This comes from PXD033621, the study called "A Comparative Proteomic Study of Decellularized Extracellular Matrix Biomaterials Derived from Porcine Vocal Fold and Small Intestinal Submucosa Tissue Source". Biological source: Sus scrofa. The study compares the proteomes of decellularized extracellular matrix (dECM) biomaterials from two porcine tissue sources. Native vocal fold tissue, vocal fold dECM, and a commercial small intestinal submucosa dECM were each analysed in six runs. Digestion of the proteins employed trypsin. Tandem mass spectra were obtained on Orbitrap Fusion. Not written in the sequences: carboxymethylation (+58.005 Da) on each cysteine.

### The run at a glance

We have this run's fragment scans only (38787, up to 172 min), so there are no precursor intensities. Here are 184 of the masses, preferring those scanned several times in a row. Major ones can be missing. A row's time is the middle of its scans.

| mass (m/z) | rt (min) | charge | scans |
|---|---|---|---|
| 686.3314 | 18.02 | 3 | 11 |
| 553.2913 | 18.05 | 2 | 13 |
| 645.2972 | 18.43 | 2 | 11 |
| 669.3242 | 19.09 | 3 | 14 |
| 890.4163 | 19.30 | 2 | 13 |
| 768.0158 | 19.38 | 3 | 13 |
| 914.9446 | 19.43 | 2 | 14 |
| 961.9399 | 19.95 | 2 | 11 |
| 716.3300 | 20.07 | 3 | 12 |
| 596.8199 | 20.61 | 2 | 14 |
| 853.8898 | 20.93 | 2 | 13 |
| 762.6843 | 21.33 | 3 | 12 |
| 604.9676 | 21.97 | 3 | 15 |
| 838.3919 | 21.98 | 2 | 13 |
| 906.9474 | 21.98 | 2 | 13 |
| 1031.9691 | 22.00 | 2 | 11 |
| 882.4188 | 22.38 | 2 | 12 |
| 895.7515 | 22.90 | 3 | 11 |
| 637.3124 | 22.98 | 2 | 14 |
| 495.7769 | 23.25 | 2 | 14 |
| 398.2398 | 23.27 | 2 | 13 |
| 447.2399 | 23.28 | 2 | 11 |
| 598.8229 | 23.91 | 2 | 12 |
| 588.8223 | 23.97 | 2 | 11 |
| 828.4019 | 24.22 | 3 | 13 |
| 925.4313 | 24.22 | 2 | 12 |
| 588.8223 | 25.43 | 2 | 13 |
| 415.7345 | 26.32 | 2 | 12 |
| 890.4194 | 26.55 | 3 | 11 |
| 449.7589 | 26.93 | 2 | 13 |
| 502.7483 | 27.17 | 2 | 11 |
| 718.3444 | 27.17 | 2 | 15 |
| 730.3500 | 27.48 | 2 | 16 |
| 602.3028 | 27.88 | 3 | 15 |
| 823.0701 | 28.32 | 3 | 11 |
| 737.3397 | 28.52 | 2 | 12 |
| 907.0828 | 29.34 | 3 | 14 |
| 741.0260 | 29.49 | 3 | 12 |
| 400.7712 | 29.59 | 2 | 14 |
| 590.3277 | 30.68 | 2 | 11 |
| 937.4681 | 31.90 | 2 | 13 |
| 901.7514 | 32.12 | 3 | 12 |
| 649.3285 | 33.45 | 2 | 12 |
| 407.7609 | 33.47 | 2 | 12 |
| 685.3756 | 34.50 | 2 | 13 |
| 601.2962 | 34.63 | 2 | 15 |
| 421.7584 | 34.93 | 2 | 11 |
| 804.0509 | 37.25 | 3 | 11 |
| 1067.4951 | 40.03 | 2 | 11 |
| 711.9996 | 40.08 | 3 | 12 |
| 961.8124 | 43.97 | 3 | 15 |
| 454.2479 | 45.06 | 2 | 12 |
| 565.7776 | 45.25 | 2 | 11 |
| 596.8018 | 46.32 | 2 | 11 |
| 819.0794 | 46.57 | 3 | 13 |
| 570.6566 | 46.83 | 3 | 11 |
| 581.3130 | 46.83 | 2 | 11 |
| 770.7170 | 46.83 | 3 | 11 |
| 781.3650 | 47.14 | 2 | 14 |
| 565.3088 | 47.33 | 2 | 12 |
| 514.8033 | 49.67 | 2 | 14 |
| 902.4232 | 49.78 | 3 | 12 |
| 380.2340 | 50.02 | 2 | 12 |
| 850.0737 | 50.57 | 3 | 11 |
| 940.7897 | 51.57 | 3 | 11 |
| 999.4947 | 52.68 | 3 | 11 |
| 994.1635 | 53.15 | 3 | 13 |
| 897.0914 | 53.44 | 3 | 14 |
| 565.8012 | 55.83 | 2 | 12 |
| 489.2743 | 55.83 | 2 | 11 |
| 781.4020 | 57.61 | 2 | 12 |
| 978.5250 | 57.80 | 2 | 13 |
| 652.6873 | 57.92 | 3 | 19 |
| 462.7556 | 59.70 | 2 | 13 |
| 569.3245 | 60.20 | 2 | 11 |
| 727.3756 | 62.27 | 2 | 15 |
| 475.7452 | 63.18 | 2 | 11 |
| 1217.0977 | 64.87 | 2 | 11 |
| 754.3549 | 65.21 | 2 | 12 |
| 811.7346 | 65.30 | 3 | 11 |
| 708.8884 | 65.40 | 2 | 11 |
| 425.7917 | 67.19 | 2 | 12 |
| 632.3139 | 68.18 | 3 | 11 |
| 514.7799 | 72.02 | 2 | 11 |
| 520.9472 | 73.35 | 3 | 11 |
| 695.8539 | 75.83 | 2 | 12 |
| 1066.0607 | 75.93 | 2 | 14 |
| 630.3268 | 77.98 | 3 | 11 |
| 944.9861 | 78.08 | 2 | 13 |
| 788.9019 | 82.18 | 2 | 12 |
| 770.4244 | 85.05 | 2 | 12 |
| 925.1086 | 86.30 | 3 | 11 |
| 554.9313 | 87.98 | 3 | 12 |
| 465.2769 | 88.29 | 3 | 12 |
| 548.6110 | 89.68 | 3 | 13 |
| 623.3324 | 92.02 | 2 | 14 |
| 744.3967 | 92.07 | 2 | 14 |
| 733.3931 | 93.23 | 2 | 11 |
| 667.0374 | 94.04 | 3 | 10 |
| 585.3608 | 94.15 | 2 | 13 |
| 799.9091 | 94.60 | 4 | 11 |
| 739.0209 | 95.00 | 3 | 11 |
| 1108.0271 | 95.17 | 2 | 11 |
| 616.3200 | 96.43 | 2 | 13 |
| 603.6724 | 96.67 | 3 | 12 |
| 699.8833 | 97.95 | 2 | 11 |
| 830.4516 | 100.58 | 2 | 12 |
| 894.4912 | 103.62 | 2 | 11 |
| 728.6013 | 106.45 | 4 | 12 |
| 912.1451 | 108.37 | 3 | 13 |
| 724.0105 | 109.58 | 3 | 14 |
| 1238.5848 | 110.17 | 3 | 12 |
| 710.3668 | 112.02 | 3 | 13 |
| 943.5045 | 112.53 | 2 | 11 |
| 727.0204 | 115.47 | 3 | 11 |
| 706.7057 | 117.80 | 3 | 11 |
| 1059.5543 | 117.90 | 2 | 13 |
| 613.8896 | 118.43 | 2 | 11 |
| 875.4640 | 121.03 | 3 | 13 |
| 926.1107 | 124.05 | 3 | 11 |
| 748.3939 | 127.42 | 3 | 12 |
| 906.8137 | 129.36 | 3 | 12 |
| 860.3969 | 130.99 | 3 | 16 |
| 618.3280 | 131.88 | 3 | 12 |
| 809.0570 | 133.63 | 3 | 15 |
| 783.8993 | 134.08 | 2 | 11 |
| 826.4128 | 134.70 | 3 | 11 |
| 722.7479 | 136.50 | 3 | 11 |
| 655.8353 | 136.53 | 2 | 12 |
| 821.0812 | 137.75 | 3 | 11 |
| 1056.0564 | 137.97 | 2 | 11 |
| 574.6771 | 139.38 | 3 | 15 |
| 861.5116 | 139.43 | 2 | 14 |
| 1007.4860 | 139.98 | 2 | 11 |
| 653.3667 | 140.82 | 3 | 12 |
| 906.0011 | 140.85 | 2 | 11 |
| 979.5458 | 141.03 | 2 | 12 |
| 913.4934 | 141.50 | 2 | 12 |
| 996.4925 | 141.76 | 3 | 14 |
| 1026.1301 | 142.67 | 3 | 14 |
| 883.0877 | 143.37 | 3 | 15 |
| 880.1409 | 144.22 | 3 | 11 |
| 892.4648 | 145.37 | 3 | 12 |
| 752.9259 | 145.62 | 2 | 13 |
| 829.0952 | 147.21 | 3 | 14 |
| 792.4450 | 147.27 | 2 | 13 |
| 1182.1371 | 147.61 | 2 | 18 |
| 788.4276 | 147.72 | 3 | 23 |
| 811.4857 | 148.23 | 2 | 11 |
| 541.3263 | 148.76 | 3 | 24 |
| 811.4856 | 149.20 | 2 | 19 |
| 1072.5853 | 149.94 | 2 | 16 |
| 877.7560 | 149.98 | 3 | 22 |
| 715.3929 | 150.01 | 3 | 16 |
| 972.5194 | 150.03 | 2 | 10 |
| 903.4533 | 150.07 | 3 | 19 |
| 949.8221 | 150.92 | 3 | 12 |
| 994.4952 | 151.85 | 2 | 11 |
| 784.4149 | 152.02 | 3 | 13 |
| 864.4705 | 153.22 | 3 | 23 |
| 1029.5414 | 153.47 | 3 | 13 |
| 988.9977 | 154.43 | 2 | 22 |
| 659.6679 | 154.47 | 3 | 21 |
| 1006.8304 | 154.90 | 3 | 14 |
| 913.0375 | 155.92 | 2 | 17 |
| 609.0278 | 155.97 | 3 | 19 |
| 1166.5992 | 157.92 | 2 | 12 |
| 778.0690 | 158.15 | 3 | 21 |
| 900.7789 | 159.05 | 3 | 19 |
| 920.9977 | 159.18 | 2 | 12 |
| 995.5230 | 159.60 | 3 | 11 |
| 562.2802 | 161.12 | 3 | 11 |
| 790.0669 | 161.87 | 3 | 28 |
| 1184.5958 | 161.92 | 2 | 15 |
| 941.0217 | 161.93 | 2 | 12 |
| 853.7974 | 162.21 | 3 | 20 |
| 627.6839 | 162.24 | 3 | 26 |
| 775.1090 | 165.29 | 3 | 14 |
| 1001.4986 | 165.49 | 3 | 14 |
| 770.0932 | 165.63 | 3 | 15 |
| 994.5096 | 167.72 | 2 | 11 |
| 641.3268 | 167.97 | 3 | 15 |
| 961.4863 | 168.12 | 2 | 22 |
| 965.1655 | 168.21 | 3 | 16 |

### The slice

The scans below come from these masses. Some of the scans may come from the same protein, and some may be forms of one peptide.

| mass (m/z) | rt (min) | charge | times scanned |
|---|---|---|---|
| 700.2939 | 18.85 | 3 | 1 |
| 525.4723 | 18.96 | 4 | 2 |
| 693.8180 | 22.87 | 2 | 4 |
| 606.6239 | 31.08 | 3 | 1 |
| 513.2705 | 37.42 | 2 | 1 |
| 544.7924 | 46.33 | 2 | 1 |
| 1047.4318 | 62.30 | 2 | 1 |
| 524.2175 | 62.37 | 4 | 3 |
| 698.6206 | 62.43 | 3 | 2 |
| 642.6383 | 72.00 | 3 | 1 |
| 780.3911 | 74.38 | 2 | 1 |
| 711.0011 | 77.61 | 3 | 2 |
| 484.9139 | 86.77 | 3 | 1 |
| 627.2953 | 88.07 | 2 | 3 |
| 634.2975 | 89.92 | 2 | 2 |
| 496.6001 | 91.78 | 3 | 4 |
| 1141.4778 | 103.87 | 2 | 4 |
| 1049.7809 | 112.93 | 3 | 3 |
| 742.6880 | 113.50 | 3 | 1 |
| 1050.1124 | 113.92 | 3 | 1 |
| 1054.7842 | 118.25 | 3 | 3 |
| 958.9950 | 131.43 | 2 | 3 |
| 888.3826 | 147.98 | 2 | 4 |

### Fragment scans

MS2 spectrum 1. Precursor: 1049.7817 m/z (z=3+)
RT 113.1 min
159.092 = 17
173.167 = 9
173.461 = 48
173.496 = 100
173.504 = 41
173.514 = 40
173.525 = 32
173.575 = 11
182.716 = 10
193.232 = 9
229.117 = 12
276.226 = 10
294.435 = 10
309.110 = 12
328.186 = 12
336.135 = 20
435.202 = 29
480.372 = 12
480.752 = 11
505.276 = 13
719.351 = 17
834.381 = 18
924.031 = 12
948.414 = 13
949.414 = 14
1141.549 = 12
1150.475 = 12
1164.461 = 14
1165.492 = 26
Candidate peptides:
  VEVLYQGSWGTVCDDSWDTNDANVVCR - 0.90
From: Scavenger receptor cysteine-rich domain-containing protein DMBT1 (DMBT1, Q4A3R3)
What each peak is: imm(W) = 159.092, b2 = 229.117, b3 = 328.186, y2 = 336.135, y3 = 435.202, y6 = 719.351, y7 = 834.381, y8 = 948.414, y8 isotope = 949.414

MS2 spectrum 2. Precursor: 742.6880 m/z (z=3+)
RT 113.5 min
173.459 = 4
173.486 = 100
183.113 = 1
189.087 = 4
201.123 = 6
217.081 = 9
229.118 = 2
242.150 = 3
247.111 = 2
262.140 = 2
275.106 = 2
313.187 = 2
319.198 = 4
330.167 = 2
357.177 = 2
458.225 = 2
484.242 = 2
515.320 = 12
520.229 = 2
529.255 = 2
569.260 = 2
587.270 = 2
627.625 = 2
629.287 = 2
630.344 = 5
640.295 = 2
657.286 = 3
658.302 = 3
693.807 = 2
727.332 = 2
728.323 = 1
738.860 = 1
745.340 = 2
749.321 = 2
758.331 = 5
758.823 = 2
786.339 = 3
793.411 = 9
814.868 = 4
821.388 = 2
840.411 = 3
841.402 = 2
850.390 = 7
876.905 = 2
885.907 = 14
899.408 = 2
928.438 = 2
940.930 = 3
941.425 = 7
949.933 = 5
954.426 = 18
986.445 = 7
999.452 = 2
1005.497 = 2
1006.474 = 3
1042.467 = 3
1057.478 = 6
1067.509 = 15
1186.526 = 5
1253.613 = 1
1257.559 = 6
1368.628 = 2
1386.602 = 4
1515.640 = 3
Candidate peptides:
  DLQTEASLDSVLCYDPVTAK - 0.99
From: BBSome complex member BBS5 (KLHL41, A0A8D0JKT1)
What each peak is: a2 = 201.123, b2 = 229.118, y3 = 319.198, b3 = 357.177, b4 = 458.225, y5 = 515.320, b5-H2O = 569.260, b5 = 587.270, y6 = 630.344, b6-H2O = 640.295, b6 = 658.302, b7-H2O = 727.332, b7-NH3 = 728.323, b7 = 745.340, y7 = 793.411, b8-H2O = 840.411, b8-NH3 = 841.402, y8 = 954.426, b10-H2O = 1042.467, y9 = 1067.509, y11 = 1253.613, y12 = 1368.628

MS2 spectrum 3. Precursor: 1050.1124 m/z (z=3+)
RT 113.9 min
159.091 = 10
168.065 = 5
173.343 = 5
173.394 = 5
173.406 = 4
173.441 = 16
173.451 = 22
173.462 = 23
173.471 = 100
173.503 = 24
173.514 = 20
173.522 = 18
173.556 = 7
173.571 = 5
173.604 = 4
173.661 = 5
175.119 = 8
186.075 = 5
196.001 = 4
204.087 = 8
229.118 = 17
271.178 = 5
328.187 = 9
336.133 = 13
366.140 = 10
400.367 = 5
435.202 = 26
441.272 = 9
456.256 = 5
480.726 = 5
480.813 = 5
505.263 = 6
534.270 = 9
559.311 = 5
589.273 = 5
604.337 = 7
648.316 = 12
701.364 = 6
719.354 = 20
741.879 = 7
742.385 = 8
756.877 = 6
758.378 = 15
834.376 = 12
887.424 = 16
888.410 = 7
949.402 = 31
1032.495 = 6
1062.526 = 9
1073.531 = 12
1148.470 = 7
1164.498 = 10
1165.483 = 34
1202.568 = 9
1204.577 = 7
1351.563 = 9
Compared with scan 1, this peptide measures about 0.99 Da heavier. Shared peaks include scan 1's b2, b3, y2, y3, y6 and y7. Moved by the same mass: that scan's y8 to 949.402.
Candidate peptides:
  VEVLYQGSWGTVCDDSWDTN(deam)DANVVCR - 0.98
From: Scavenger receptor cysteine-rich domain-containing protein DMBT1 (DMBT1, Q4A3R3)
What each peak is: imm(W) = 159.091, y1 = 175.119, b2 = 229.118, b3 = 328.187, y2 = 336.133, y3 = 435.202, b4 = 441.272, internal EVLY = 505.263, y4 = 534.270, b5 = 604.337, y5 = 648.316, y6 = 719.354, y7 = 834.376, y8 = 949.402, b9 = 1062.526, y10 = 1165.483, y11 = 1351.563

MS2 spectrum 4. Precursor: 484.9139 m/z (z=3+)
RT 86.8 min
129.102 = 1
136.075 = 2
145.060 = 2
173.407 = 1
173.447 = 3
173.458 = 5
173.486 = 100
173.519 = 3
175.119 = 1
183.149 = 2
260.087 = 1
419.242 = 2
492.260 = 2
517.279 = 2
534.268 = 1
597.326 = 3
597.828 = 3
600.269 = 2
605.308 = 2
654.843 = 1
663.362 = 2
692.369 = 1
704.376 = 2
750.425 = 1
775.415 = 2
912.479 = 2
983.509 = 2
Candidate peptides:
  SGDPIAHAVADMLR - 0.99
From: Tropomodulin 4 (TMOD4, A0A286ZL64)
What each peak is: b2 = 145.060, y1 = 175.119, b3 = 260.087, y3 = 419.242, y9++ = 492.260, y4 = 534.268, y11++ = 597.326, y11++ isotope = 597.828, y5 = 605.308, y12++ = 654.843, y6 = 704.376, y7 = 775.415, y8 = 912.479, y9 = 983.509

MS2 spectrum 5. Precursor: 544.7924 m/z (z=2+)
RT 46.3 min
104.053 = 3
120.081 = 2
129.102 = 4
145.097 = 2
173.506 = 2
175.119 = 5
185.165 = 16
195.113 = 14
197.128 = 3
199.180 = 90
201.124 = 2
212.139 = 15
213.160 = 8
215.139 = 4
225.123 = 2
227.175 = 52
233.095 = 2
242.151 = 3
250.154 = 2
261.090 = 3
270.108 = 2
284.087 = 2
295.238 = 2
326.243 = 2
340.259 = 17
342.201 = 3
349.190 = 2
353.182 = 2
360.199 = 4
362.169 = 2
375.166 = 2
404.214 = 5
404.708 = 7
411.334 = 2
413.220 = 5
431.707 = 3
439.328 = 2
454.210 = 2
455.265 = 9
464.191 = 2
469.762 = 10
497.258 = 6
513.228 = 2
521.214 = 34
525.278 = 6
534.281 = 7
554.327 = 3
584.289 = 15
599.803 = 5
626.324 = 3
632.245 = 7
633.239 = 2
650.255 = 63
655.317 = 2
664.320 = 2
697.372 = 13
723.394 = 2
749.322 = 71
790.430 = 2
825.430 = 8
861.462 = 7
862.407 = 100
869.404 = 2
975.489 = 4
Candidate peptides:
  LIIVEGCQR - 0.99
From: Sodium/potassium-transporting ATPase subunit alpha-1 (ATP1A1, P05024) (or a close relative)
What each peak is: y1 = 175.119, internal IV-CO = 185.165, a2 = 199.180, internal IV = 213.160, b2 = 227.175, internal IIV = 326.243, b3 = 340.259, internal IVE = 342.201, y6++ = 375.166, a4 = 411.334, y7++ = 431.707, b4 = 439.328, y3 = 464.191, y4 = 521.214, y5-H2O = 632.245, y5 = 650.255, y6 = 749.322, y7 = 862.407, y8 = 975.489

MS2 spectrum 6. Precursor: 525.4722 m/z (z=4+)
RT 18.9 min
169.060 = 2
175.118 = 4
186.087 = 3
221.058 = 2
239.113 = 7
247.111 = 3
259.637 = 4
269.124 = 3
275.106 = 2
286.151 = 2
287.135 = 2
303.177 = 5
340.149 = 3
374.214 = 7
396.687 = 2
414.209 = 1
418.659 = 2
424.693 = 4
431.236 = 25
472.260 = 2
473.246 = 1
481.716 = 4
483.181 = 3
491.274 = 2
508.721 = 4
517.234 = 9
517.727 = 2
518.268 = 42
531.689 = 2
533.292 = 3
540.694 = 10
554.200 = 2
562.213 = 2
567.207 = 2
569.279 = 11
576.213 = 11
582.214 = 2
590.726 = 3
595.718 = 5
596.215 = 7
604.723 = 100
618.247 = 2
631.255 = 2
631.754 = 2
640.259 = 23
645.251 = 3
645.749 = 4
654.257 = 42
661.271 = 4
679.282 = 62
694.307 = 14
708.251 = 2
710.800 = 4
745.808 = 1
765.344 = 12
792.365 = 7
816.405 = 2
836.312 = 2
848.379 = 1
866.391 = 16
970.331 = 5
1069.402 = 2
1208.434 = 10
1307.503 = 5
Candidate peptides:
  THNCGHQEDAGVICSGAQR - 0.99
From: Scavenger receptor cysteine-rich domain-containing protein DMBT1 (DMBT1, Q4A3R3)
What each peak is: y1 = 175.118, b2 = 239.113, internal IC-CO = 247.111, y5++ = 259.637, internal IC = 275.106, y2-NH3 = 286.151, y2 = 303.177, y6++ = 340.149, y3 = 374.214, y7++ = 396.687, y4-NH3 = 414.209, b7++ = 418.659, y4 = 431.236, b8++ = 483.181, y5 = 518.268, b9-H2O++ = 531.689, b9++ = 540.694, b10-H2O++ = 567.207, b10++ = 576.213, b11-H2O++ = 595.718, b11-NH3++ = 596.215, b11++ = 604.723, b12-H2O++ = 645.251, b12-NH3++ = 645.749, b12++ = 654.257, y6-H2O = 661.271, y6 = 679.282, b6 = 708.251, b13++ = 710.800, y7 = 792.365, b7 = 836.312, b11 = 1208.434, b12 = 1307.503

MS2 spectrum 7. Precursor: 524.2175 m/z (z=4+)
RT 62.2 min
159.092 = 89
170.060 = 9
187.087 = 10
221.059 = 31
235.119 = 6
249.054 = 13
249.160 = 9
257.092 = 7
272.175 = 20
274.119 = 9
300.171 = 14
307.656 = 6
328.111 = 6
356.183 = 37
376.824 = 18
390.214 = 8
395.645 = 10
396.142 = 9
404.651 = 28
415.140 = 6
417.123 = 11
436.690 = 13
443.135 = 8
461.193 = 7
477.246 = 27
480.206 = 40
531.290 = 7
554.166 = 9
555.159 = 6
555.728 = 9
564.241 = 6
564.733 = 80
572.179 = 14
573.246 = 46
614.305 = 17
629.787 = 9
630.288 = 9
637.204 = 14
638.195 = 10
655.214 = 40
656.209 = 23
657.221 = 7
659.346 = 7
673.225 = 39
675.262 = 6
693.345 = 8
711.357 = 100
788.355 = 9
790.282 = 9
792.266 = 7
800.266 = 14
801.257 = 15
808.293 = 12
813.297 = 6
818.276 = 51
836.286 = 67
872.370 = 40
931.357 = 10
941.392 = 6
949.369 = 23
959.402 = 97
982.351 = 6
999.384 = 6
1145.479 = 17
Candidate peptides:
  CSGHETYLWSCPHSGWK - 0.99
From: Scavenger receptor cysteine-rich domain-containing protein DMBT1 (DMBT1, Q4A3R3)
What each peak is: imm(W) = 159.092, a2 = 221.059, internal PH = 235.119, b2 = 249.054, internal LW-CO = 272.175, internal WS = 274.119, internal LW = 300.171, y5++ = 307.656, b6-H2O++ = 328.111, y6++ = 356.183, y3 = 390.214, a4 = 415.140, y7++ = 436.690, b4 = 443.135, y4 = 477.246, y8++ = 480.206, b5-H2O = 554.166, y9-H2O++ = 564.241, y9-NH3++ = 564.733, b5 = 572.179, y9++ = 573.246, y5 = 614.305, y10++ = 629.787, y10++ isotope = 630.288, b6-H2O = 655.214, b6 = 673.225, y6-H2O = 693.345, y6 = 711.357, a7 = 808.293, b7-H2O = 818.276, b7 = 836.286, y7 = 872.370, b8-H2O = 931.357, y8-H2O = 941.392, b8 = 949.369, y8 = 959.402, y9 = 1145.479

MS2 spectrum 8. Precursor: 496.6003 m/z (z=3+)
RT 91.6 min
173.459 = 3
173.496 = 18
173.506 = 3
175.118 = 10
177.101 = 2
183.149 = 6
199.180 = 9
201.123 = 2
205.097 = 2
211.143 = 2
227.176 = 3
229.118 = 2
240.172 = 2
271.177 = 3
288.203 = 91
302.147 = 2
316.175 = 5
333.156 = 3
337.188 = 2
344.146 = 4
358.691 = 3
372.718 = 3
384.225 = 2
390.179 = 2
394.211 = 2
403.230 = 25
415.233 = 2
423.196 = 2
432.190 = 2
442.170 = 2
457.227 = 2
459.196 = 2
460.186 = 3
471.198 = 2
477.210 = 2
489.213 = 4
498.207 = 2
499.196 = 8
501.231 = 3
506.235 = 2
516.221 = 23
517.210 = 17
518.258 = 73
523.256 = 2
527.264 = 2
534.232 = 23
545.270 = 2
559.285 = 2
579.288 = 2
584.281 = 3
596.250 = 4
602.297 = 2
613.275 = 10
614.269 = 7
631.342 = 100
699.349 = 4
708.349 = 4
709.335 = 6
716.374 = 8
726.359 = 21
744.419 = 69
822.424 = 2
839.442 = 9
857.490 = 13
Candidate peptides:
  FGQGSGPILLDDLR - 0.99
From: Scavenger receptor cysteine-rich domain-containing protein DMBT1 (DMBT1, Q4A3R3)
What each peak is: y1 = 175.118, a2 = 177.101, internal PI-CO = 183.149, internal IL-CO = 199.180, internal LD-CO = 201.123, b2 = 205.097, internal PI = 211.143, internal IL = 227.176, internal LD = 229.118, y2-NH3 = 271.177, y2 = 288.203, y5++ = 316.175, b3 = 333.156, internal LDD = 344.146, y6++ = 372.718, b4 = 390.179, y3 = 403.230, internal LLDD = 457.227, b5-H2O = 459.196, b5-NH3 = 460.186, b5 = 477.210, y4-NH3 = 501.231, a6 = 506.235, b6-H2O = 516.221, b6-NH3 = 517.210, y4 = 518.258, b6 = 534.232, b7-H2O = 613.275, y5 = 631.342, b8-H2O = 726.359, y6 = 744.419, b9-H2O = 839.442

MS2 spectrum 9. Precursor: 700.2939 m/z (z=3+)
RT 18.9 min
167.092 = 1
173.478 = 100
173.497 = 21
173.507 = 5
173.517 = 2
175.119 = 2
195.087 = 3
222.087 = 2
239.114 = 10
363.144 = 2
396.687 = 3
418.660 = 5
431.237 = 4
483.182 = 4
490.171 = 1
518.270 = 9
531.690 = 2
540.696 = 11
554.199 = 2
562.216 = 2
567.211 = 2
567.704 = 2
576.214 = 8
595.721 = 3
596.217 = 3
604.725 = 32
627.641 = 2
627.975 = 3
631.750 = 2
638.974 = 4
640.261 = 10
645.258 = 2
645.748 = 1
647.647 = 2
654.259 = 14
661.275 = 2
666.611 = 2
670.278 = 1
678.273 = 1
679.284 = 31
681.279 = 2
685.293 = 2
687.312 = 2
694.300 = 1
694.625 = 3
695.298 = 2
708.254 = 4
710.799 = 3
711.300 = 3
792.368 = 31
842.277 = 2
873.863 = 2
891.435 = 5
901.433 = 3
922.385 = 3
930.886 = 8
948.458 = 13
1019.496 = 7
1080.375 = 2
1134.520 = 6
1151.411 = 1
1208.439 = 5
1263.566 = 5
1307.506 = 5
The same neutral mass as scan 6, in a different charge state and at about the same time. Shared peaks include that scan's b12++, b13++, y1, y4, y5, y6, y7 and y7++.
Candidate peptides:
  THNCGHQEDAGVICSGAQR - 0.99
From: Scavenger receptor cysteine-rich domain-containing protein DMBT1 (DMBT1, Q4A3R3)
What each peak is: internal GH-CO = 167.092, y1 = 175.119, internal GH = 195.087, b2 = 239.114, y7++ = 396.687, b7++ = 418.660, y4 = 431.237, b8++ = 483.182, y5 = 518.270, b9-H2O++ = 531.690, b9++ = 540.696, b10-H2O++ = 567.211, b10-NH3++ = 567.704, b10++ = 576.214, b11-H2O++ = 595.721, b11-NH3++ = 596.217, b11++ = 604.725, b12-H2O++ = 645.258, b12-NH3++ = 645.748, b12++ = 654.259, y6-H2O = 661.275, y18+++ = 666.611, y6 = 679.284, y13-H2O++ = 687.312, parent-NH3+++ = 694.625, b6 = 708.254, b13++ = 710.799, b13++ isotope = 711.300, y7 = 792.368, y16++ = 873.863, y8 = 891.435, y17++ = 930.886, y9 = 948.458, y10 = 1019.496, b9 = 1080.375, y11 = 1134.520, b10 = 1151.411, b11 = 1208.439, y12 = 1263.566, b12 = 1307.506

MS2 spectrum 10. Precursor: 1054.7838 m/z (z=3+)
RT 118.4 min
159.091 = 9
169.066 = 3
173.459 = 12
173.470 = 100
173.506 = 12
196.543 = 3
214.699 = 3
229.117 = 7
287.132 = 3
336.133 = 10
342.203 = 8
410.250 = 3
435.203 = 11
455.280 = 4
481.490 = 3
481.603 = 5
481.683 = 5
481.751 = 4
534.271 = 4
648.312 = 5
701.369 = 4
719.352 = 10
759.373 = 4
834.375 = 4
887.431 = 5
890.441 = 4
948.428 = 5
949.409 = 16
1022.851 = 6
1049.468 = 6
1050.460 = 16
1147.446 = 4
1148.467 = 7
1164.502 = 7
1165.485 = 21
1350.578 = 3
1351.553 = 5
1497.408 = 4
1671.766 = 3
Candidate peptides:
  VEILYQGSWGTVCDDSWDTN(deam)DANVVCR - 0.90
From: Scavenger receptor cysteine-rich domain-containing protein DMBT1 (DMBT1, Q4A3R3)
What each peak is: imm(W) = 159.091, b2 = 229.117, y2 = 336.133, b3 = 342.203, y3 = 435.203, b4 = 455.280, y4 = 534.271, y5 = 648.312, y6 = 719.352, y7 = 834.375, y8 = 949.409, y9 = 1050.460, y10-H2O = 1147.446, y10-NH3 = 1148.467, y10 = 1165.485, y11 = 1351.553

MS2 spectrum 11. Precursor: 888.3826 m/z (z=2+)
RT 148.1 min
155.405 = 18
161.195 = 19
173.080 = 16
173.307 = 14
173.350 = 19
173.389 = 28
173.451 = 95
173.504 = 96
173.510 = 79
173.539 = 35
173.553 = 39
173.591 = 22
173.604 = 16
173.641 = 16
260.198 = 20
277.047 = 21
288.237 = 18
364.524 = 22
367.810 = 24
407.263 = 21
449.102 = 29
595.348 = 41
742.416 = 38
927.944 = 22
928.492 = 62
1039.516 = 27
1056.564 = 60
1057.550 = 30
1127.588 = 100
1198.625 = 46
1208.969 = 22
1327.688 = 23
Candidate peptides:
  DCGDEAAQWFTSFLK - 0.99
From: Mitochondrial amidoxime reducing component 2 (A0A480MK06)
What each peak is: y2 = 260.198, b2 = 277.047, y3 = 407.263, b4 = 449.102, y5 = 595.348, y6 = 742.416, y7 = 928.492, y8-NH3 = 1039.516, y8 = 1056.564, y9 = 1127.588, y10 = 1198.625, y11 = 1327.688

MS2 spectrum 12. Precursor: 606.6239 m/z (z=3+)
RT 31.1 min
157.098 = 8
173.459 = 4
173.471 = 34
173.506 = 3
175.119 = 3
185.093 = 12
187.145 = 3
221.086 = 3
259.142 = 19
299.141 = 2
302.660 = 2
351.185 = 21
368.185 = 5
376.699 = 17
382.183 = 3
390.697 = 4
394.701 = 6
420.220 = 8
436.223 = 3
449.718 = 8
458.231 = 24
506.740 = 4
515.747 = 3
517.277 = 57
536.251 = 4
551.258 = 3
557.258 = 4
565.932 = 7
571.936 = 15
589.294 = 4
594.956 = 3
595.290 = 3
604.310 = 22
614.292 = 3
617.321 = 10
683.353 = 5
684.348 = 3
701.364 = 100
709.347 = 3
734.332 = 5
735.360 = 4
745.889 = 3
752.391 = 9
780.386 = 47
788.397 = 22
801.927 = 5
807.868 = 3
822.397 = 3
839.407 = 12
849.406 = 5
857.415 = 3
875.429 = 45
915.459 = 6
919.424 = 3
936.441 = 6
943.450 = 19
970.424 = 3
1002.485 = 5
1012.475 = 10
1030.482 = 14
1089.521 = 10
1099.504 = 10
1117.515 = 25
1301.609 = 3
Candidate peptides:
  AGFRANYYSSPSPGSTR - 0.99
From: a variant or close relative of Scavenger receptor cysteine-rich domain-containing protein DMBT1 (DMBT1, Q4A3R3)
What each peak is: internal SP-CO = 157.098, y1 = 175.119, internal SP = 185.093, y5++ = 259.142, y6++ = 302.660, y7++ = 351.185, b7-NH3++ = 382.183, b7++ = 390.697, y8++ = 394.701, y4 = 420.220, b9-H2O++ = 506.740, b9++ = 515.747, y5 = 517.277, y6 = 604.310, b6 = 617.321, y7-H2O = 683.353, y7 = 701.364, a7 = 752.391, b7 = 780.386, y8 = 788.397, y9-H2O = 857.415, y9 = 875.429, a8 = 915.459, b8 = 943.450, a9 = 1002.485, b9-H2O = 1012.475, b9 = 1030.482, a10 = 1089.521, b10-H2O = 1099.504, b10 = 1117.515, b12 = 1301.609

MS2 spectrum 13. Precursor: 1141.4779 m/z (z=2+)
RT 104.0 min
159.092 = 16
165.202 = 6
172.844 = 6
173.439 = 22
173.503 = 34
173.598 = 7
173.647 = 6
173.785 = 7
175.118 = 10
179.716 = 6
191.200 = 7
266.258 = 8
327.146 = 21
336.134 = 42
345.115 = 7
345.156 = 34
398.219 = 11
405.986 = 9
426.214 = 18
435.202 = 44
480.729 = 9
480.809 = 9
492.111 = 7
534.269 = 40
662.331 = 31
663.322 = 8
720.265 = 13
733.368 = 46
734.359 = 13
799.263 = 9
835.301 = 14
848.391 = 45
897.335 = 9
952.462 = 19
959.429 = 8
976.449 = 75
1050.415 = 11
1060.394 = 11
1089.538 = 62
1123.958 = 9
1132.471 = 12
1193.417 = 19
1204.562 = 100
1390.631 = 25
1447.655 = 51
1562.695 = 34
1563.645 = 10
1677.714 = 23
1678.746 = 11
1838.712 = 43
Candidate peptides:
  WGTVCDDGWDIQDAQVVCR - 0.99
From: Scavenger receptor cysteine-rich domain-containing protein DMBT1 (DMBT1, Q4A3R3)
What each peak is: imm(W) = 159.092, y1 = 175.118, b3-H2O = 327.146, y2 = 336.134, b3 = 345.156, b4-H2O = 426.214, y3 = 435.202, y4 = 534.269, y5 = 662.331, b6 = 720.265, y6 = 733.368, b7 = 835.301, y7 = 848.391, y8-NH3 = 959.429, y8 = 976.449, b9-H2O = 1060.394, y9 = 1089.538, parent-H2O++ = 1132.471, b10 = 1193.417, y10 = 1204.562, y11 = 1390.631, y12 = 1447.655, y13 = 1562.695, y14 = 1677.714, y15 = 1838.712

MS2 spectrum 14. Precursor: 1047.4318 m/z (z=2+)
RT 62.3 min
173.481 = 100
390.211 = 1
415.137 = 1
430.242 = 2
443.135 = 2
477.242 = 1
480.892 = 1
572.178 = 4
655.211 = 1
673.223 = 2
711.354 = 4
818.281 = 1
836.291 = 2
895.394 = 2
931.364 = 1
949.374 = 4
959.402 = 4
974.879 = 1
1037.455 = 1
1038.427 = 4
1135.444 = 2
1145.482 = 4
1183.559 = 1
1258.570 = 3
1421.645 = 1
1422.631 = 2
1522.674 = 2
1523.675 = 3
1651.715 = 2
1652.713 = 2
The same neutral mass as scan 7, in a different charge state and at about the same time. The peaks in common include that scan's b6, b7, b8, y3, y4, y6, y8 and y9.
Candidate peptides:
  CSGHETYLWSCPHSGWK - 0.99
From: Scavenger receptor cysteine-rich domain-containing protein DMBT1 (DMBT1, Q4A3R3)
What each peak is: y3 = 390.211, a4 = 415.137, b4 = 443.135, y4 = 477.242, b5 = 572.178, b6-H2O = 655.211, b6 = 673.223, y6 = 711.354, b7-H2O = 818.281, b7 = 836.291, b8-H2O = 931.364, b8 = 949.374, y8 = 959.402, parent-H2O++ = 1038.427, b9 = 1135.444, y9 = 1145.482, y10 = 1258.570, y11 = 1421.645, y12 = 1522.674, y12 isotope = 1523.675, y13 = 1651.715, y13 isotope = 1652.713

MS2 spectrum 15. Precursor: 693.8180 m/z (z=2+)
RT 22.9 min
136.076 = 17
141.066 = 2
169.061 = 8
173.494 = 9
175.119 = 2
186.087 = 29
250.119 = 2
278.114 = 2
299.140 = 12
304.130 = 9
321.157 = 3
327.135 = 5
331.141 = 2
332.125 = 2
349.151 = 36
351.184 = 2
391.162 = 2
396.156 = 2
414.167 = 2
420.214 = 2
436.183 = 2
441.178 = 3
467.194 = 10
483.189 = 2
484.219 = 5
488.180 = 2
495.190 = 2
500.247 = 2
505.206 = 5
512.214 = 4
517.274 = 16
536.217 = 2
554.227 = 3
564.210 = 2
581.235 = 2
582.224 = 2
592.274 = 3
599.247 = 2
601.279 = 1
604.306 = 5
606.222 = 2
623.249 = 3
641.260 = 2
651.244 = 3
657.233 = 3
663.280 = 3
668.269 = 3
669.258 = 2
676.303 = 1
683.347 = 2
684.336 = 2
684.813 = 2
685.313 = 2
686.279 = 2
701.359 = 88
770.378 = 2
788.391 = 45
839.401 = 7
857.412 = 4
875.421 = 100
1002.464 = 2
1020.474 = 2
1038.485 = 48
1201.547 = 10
Relative to scan 12, the neutral mass is about 431.23 Da lighter. Shared peaks include scan 12's y1, y5, y6, y7, y7++, y8 and y9. Shifted by that mass: that scan's b6 to 186.087 (b2 here), b7 to 349.151 (b3 here), b8 to 512.214 (b4 here), b9 to 599.247 (b5 here), b10 to 686.279 (b6 here).
Candidate peptides:
  ANYYSSPSPGSTR - 0.99
From: a variant or close relative of Scavenger receptor cysteine-rich domain-containing protein DMBT1 (DMBT1, Q4A3R3)
What each peak is: imm(Y) = 136.076, b2-NH3 = 169.061, y1 = 175.119, b2 = 186.087, internal NY-CO = 250.119, internal NY = 278.114, internal YY-CO = 299.140, a3 = 321.157, internal YY = 327.135, b3-H2O = 331.141, b3-NH3 = 332.125, b3 = 349.151, y7++ = 351.184, internal YYS-H2O = 396.156, internal YYS = 414.167, internal NYY = 441.178, a4 = 484.219, b4-NH3 = 495.190, y5-NH3 = 500.247, b4 = 512.214, y5 = 517.274, b5-H2O = 581.235, b5-NH3 = 582.224, y11-H2O++ = 592.274, b5 = 599.247, y11++ = 601.279, y6 = 604.306, b6-H2O = 668.269, b6-NH3 = 669.258, y7-H2O = 683.347, y7-NH3 = 684.336, parent-H2O++ = 684.813, parent-H2O++ isotope = 685.313, b6 = 686.279, y7 = 701.359, y8-H2O = 770.378, y8 = 788.391, y9-H2O = 857.412, y9 = 875.421, y10-H2O = 1020.474, y10 = 1038.485, y11 = 1201.547

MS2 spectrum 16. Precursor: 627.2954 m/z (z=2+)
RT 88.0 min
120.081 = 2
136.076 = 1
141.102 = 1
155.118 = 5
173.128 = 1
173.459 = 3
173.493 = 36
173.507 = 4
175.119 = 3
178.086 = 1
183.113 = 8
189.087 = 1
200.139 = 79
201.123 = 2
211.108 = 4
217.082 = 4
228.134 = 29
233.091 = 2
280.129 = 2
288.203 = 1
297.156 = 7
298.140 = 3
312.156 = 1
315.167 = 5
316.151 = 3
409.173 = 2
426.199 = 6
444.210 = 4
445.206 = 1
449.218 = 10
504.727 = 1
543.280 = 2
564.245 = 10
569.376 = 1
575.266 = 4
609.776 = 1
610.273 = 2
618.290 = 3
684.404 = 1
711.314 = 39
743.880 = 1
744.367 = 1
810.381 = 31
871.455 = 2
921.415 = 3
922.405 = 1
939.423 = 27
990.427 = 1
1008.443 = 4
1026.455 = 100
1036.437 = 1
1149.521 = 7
Candidate peptides:
  NLSEVFDCIR - 0.99
From: BBSome complex member BBS5 (KLHL41, A0A8D0JKT1)
What each peak is: imm(F) = 120.081, internal LS-CO = 173.128, y1 = 175.119, internal LS-H2O = 183.113, internal SE-CO = 189.087, a2 = 200.139, internal LS = 201.123, b2-NH3 = 211.108, internal SE = 217.082, b2 = 228.134, y2 = 288.203, b3-H2O = 297.156, b3-NH3 = 298.140, b3 = 315.167, internal SEV = 316.151, b4-H2O = 426.199, b4 = 444.210, y3 = 449.218, y8-H2O++ = 504.727, b5 = 543.280, y4 = 564.245, parent-H2O++ = 618.290, y5 = 711.314, y6 = 810.381, y7-H2O = 921.415, y7-NH3 = 922.405, y7 = 939.423, y8-H2O = 1008.443, y8 = 1026.455

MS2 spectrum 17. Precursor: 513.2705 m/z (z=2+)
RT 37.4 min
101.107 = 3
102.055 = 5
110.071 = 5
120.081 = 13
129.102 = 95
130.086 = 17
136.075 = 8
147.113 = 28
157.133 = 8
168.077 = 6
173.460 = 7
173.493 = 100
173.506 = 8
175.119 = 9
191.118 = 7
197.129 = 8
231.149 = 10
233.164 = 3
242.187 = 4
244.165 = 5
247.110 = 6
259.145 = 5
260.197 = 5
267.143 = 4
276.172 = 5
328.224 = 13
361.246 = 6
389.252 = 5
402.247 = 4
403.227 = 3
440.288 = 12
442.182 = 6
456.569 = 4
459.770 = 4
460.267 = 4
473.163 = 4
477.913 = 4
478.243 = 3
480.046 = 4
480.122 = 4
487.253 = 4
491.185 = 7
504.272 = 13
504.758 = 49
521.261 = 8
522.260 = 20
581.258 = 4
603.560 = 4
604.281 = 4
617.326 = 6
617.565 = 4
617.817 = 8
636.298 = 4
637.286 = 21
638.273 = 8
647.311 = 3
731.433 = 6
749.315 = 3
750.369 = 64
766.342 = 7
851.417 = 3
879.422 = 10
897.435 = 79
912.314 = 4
Candidate peptides:
  KFIDCTLK - 0.99
From: BBSome complex member BBS5 (KLHL41, A0A8D0JKT1)
What each peak is: a1 = 101.107, imm(F) = 120.081, y1-H2O = 129.102, y1-NH3 = 130.086, y1 = 147.113, y2-H2O = 242.187, b2-NH3 = 259.145, y2 = 260.197, b2 = 276.172, y3 = 361.246, b3 = 389.252, b4-NH3 = 487.253, b4 = 504.272, parent-NH3++ = 504.758, y4 = 522.260, y5 = 637.286, b6-NH3 = 749.315, y6 = 750.369, b6 = 766.342, b7 = 879.422, y7 = 897.435

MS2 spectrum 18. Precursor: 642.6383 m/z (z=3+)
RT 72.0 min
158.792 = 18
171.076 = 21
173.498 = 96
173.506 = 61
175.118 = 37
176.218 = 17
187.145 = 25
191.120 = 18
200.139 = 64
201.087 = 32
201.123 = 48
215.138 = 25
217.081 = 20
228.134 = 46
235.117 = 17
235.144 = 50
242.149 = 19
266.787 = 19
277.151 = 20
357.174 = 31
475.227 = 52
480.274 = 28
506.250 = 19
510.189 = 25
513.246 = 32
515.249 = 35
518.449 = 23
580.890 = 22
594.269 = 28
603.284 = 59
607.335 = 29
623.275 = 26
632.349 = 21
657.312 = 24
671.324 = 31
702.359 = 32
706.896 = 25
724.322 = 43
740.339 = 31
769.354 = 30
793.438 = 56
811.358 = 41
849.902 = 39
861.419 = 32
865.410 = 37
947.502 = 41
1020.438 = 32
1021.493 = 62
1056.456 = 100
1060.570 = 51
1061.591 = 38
Candidate peptides:
  NLEAVETLGSTSTICSDK - 0.90
From: Sodium/potassium-transporting ATPase subunit alpha-1 (ATP1A1, P05024) (or a close relative)
What each peak is: a2 = 200.139, b2 = 228.134, b3 = 357.174, y4 = 510.189, y5 = 623.275, y6 = 724.322, b7-NH3 = 740.339, y7 = 811.358, y16++ = 849.902, y10 = 1056.456

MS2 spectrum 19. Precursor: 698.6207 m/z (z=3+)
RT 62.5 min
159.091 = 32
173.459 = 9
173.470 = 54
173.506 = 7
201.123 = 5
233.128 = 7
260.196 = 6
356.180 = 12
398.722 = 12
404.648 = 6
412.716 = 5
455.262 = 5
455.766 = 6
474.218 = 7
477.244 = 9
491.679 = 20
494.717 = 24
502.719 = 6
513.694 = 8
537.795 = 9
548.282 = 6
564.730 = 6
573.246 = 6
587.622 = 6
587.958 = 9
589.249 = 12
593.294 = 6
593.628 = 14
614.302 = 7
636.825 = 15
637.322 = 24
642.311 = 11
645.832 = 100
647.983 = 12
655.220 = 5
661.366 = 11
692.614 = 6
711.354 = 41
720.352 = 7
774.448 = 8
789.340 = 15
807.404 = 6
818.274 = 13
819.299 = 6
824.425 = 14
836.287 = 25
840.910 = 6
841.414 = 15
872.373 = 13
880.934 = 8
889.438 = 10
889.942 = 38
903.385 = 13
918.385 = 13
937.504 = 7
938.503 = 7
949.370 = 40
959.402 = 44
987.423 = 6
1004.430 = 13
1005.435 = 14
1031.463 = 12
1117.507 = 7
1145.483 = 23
The same neutral mass as scan 7, in a different charge state and at about the same time. Shared peaks include scan 7's y4, y5, y6, y6++, y7, y8, y9 and y9++.
Candidate peptides:
  CSGHETYLWSCPHSGWK - 0.90
From: Scavenger receptor cysteine-rich domain-containing protein DMBT1 (DMBT1, Q4A3R3)
What each peak is: imm(W) = 159.091, y6++ = 356.180, y4 = 477.244, y9-NH3++ = 564.730, y9++ = 573.246, y5 = 614.302, b6-H2O = 655.220, parent-H2O+++ = 692.614, y6 = 711.354, b7-H2O = 818.274, b7 = 836.287, y7 = 872.373, b8 = 949.370, y8 = 959.402, y9 = 1145.483

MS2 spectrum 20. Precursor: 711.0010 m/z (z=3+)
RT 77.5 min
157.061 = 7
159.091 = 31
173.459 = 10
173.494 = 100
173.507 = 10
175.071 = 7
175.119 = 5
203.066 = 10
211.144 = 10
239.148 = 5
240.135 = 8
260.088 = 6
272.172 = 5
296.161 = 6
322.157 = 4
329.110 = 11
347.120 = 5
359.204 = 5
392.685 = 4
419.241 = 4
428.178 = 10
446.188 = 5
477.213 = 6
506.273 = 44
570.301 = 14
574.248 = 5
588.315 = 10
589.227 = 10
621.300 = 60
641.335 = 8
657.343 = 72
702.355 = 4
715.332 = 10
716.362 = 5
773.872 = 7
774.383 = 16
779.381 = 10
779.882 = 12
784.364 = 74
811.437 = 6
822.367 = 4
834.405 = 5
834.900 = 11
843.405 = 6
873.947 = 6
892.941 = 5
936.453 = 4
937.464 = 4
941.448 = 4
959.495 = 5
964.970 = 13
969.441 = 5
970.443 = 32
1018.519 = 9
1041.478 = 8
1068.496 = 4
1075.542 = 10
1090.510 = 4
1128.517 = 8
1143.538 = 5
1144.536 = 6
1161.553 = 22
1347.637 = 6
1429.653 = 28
Candidate peptides:
  SDGSVQKPGFSAWYN(deam)SFPR - 0.99
From: Scavenger receptor cysteine-rich domain-containing protein DMBT1 (DMBT1, Q4A3R3)
What each peak is: imm(W) = 159.091, a2 = 175.071, y1 = 175.119, b2 = 203.066, b3 = 260.088, y2 = 272.172, b4-H2O = 329.110, b4 = 347.120, y6++ = 392.685, y3 = 419.241, b5-H2O = 428.178, b5 = 446.188, y7-NH3++ = 477.213, y4 = 506.273, b6 = 574.248, y5 = 621.300, y12++ = 715.332, y13++ = 779.381, y13++ isotope = 779.882, y6 = 784.364, y14-H2O++ = 834.405, y14-NH3++ = 834.900, y14++ = 843.405, y15++ = 892.941, y16++ = 936.453, y17++ = 964.970, y7 = 970.443, y8 = 1041.478, b11 = 1090.510, y9 = 1128.517, b12-H2O = 1143.538, b12-NH3 = 1144.536, b12 = 1161.553, b13 = 1347.637, y12 = 1429.653

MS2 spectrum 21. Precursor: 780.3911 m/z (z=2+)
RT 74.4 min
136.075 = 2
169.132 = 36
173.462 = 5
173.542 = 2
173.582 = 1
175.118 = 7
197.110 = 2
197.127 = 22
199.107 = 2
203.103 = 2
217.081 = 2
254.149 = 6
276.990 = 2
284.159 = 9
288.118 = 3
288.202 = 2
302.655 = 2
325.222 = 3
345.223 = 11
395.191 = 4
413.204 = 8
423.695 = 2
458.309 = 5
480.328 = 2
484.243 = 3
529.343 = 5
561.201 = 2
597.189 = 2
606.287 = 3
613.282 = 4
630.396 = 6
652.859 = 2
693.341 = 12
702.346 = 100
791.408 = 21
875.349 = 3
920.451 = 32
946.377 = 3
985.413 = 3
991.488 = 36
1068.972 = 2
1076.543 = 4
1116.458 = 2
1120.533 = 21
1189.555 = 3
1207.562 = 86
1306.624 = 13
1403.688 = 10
Candidate peptides:
  GVPVSEAECTALGLR - 0.99
From: Mitochondrial amidoxime reducing component 2 (A0A480MK06)
What each peak is: internal VP-CO = 169.132, y1 = 175.118, internal VP = 197.127, internal SE = 217.081, b3 = 254.149, internal PVS = 284.159, internal SEA = 288.118, y2 = 288.202, y3 = 345.223, internal PVSE = 413.204, y4 = 458.309, internal PVSEA = 484.243, y5 = 529.343, internal PVSEAE = 613.282, y6 = 630.396, y13-H2O++ = 693.341, y13++ = 702.346, y7 = 791.408, y8 = 920.451, y9 = 991.488, y10 = 1120.533, y11-H2O = 1189.555, y11 = 1207.562, y12 = 1306.624, y13 = 1403.688

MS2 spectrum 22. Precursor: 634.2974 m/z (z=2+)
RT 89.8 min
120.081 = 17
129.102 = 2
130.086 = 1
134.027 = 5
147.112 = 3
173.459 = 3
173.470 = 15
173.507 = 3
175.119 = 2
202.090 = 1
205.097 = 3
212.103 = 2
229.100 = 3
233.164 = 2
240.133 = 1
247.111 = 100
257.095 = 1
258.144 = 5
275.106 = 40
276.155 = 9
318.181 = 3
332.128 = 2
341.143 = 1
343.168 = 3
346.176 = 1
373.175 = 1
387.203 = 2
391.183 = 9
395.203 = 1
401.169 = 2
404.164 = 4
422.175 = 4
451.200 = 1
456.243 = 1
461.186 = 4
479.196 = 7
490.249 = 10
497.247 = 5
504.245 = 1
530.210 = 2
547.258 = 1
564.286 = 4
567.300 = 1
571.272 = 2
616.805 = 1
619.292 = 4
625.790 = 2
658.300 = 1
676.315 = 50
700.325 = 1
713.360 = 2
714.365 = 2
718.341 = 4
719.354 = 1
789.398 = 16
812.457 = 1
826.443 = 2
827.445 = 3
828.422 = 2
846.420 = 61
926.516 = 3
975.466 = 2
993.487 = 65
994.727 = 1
Candidate peptides:
  CLFGLGEVDEK - 0.99
From: BBSome complex member BBS5 (KLHL41, A0A8D0JKT1)
What each peak is: imm(F) = 120.081, y1-H2O = 129.102, y1-NH3 = 130.086, a1 = 134.027, y1 = 147.112, internal FG = 205.097, a2 = 247.111, b2-H2O = 257.095, y2-H2O = 258.144, b2 = 275.106, y2 = 276.155, internal LFG = 318.181, y3-H2O = 373.175, y3 = 391.183, y7++ = 395.203, internal GEVD = 401.169, b3-H2O = 404.164, b3 = 422.175, a4 = 451.200, b4-H2O = 461.186, b4 = 479.196, y4 = 490.249, y9++ = 497.247, y5 = 619.292, parent-NH3++ = 625.790, y6-H2O = 658.300, y6 = 676.315, y7 = 789.398, y8 = 846.420, y9 = 993.487

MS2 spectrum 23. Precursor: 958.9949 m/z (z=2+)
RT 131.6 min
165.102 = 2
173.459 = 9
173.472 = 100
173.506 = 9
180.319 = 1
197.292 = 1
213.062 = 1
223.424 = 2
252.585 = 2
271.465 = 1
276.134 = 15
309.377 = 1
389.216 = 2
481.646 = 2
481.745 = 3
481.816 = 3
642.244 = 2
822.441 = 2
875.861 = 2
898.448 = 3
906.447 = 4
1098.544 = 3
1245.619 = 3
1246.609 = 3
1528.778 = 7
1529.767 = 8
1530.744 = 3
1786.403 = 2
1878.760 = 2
Candidate peptides:
  FQIPSVFTVCVSYLQK - 0.90
From: BBSome complex member BBS5 (KLHL41, A0A8D0JKT1)
What each peak is: b2 = 276.134, b3 = 389.216, y7 = 898.448, y9 = 1098.544, y10 = 1245.619, y13 = 1528.778

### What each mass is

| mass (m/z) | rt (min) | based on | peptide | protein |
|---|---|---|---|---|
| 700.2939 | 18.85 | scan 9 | THNCGHQEDAGVICSGAQR | DMBT1 |
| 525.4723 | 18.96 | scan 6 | THNCGHQEDAGVICSGAQR | DMBT1 |
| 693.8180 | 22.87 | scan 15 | ANYYSSPSPGSTR | a variant or close relative of DMBT1 |
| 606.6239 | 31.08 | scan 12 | AGFRANYYSSPSPGSTR | a variant or close relative of DMBT1 |
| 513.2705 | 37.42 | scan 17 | KFIDCTLK | KLHL41 |
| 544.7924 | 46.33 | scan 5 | LIIVEGCQR | ATP1A1 (or a close relative) |
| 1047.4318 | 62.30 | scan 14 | CSGHETYLWSCPHSGWK | DMBT1 |
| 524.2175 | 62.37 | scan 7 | CSGHETYLWSCPHSGWK | DMBT1 |
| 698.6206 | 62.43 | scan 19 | CSGHETYLWSCPHSGWK | DMBT1 |
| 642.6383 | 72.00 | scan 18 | NLEAVETLGSTSTICSDK | ATP1A1 (or a close relative) |
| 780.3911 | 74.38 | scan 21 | GVPVSEAECTALGLR | Mitochondrial amidoxime reducing component 2 (A0A480MK06) |
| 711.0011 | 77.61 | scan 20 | SDGSVQKPGFSAWYN(deam)SFPR | DMBT1 |
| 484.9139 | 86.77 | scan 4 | SGDPIAHAVADMLR | TMOD4 |
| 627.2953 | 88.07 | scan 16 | NLSEVFDCIR | KLHL41 |
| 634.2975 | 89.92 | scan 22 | CLFGLGEVDEK | KLHL41 |
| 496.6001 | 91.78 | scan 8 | FGQGSGPILLDDLR | DMBT1 |
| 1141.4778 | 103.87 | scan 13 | WGTVCDDGWDIQDAQVVCR | DMBT1 |
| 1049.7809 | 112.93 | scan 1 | VEVLYQGSWGTVCDDSWDTNDANVVCR | DMBT1 |
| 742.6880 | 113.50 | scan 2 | DLQTEASLDSVLCYDPVTAK | KLHL41 |
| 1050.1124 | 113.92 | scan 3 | VEVLYQGSWGTVCDDSWDTN(deam)DANVVCR | DMBT1 |
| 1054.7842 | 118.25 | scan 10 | VEILYQGSWGTVCDDSWDTN(deam)DANVVCR | DMBT1 |
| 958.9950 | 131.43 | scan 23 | FQIPSVFTVCVSYLQK | KLHL41 |
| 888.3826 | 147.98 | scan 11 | DCGDEAAQWFTSFLK | Mitochondrial amidoxime reducing component 2 (A0A480MK06) |

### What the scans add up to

- Scans 1, 3, 6, 7, 8, 9, 10, 12, 13, 14, 15, 19 and 20: 9 peptides of Scavenger receptor cysteine-rich domain-containing protein DMBT1 (DMBT1, Q4A3R3) or of its close relatives.
- Scans 2, 16, 17, 22 and 23: 5 peptides of BBSome complex member BBS5 (KLHL41, A0A8D0JKT1). These scans cover residues 373-380, 455-470, 556-565, 731-741 and 749-768 of its 948 residues.
- Scans 5 and 18: 2 peptides of Sodium/potassium-transporting ATPase subunit alpha-1 (ATP1A1, P05024). These scans cover residues 358-375 and 697-705 of its 1021 residues. Each could also come from a close relative.
- Scans 11 and 21: 2 peptides of Mitochondrial amidoxime reducing component 2 (A0A480MK06). These scans cover residues 210-224 and 299-313 of its 475 residues.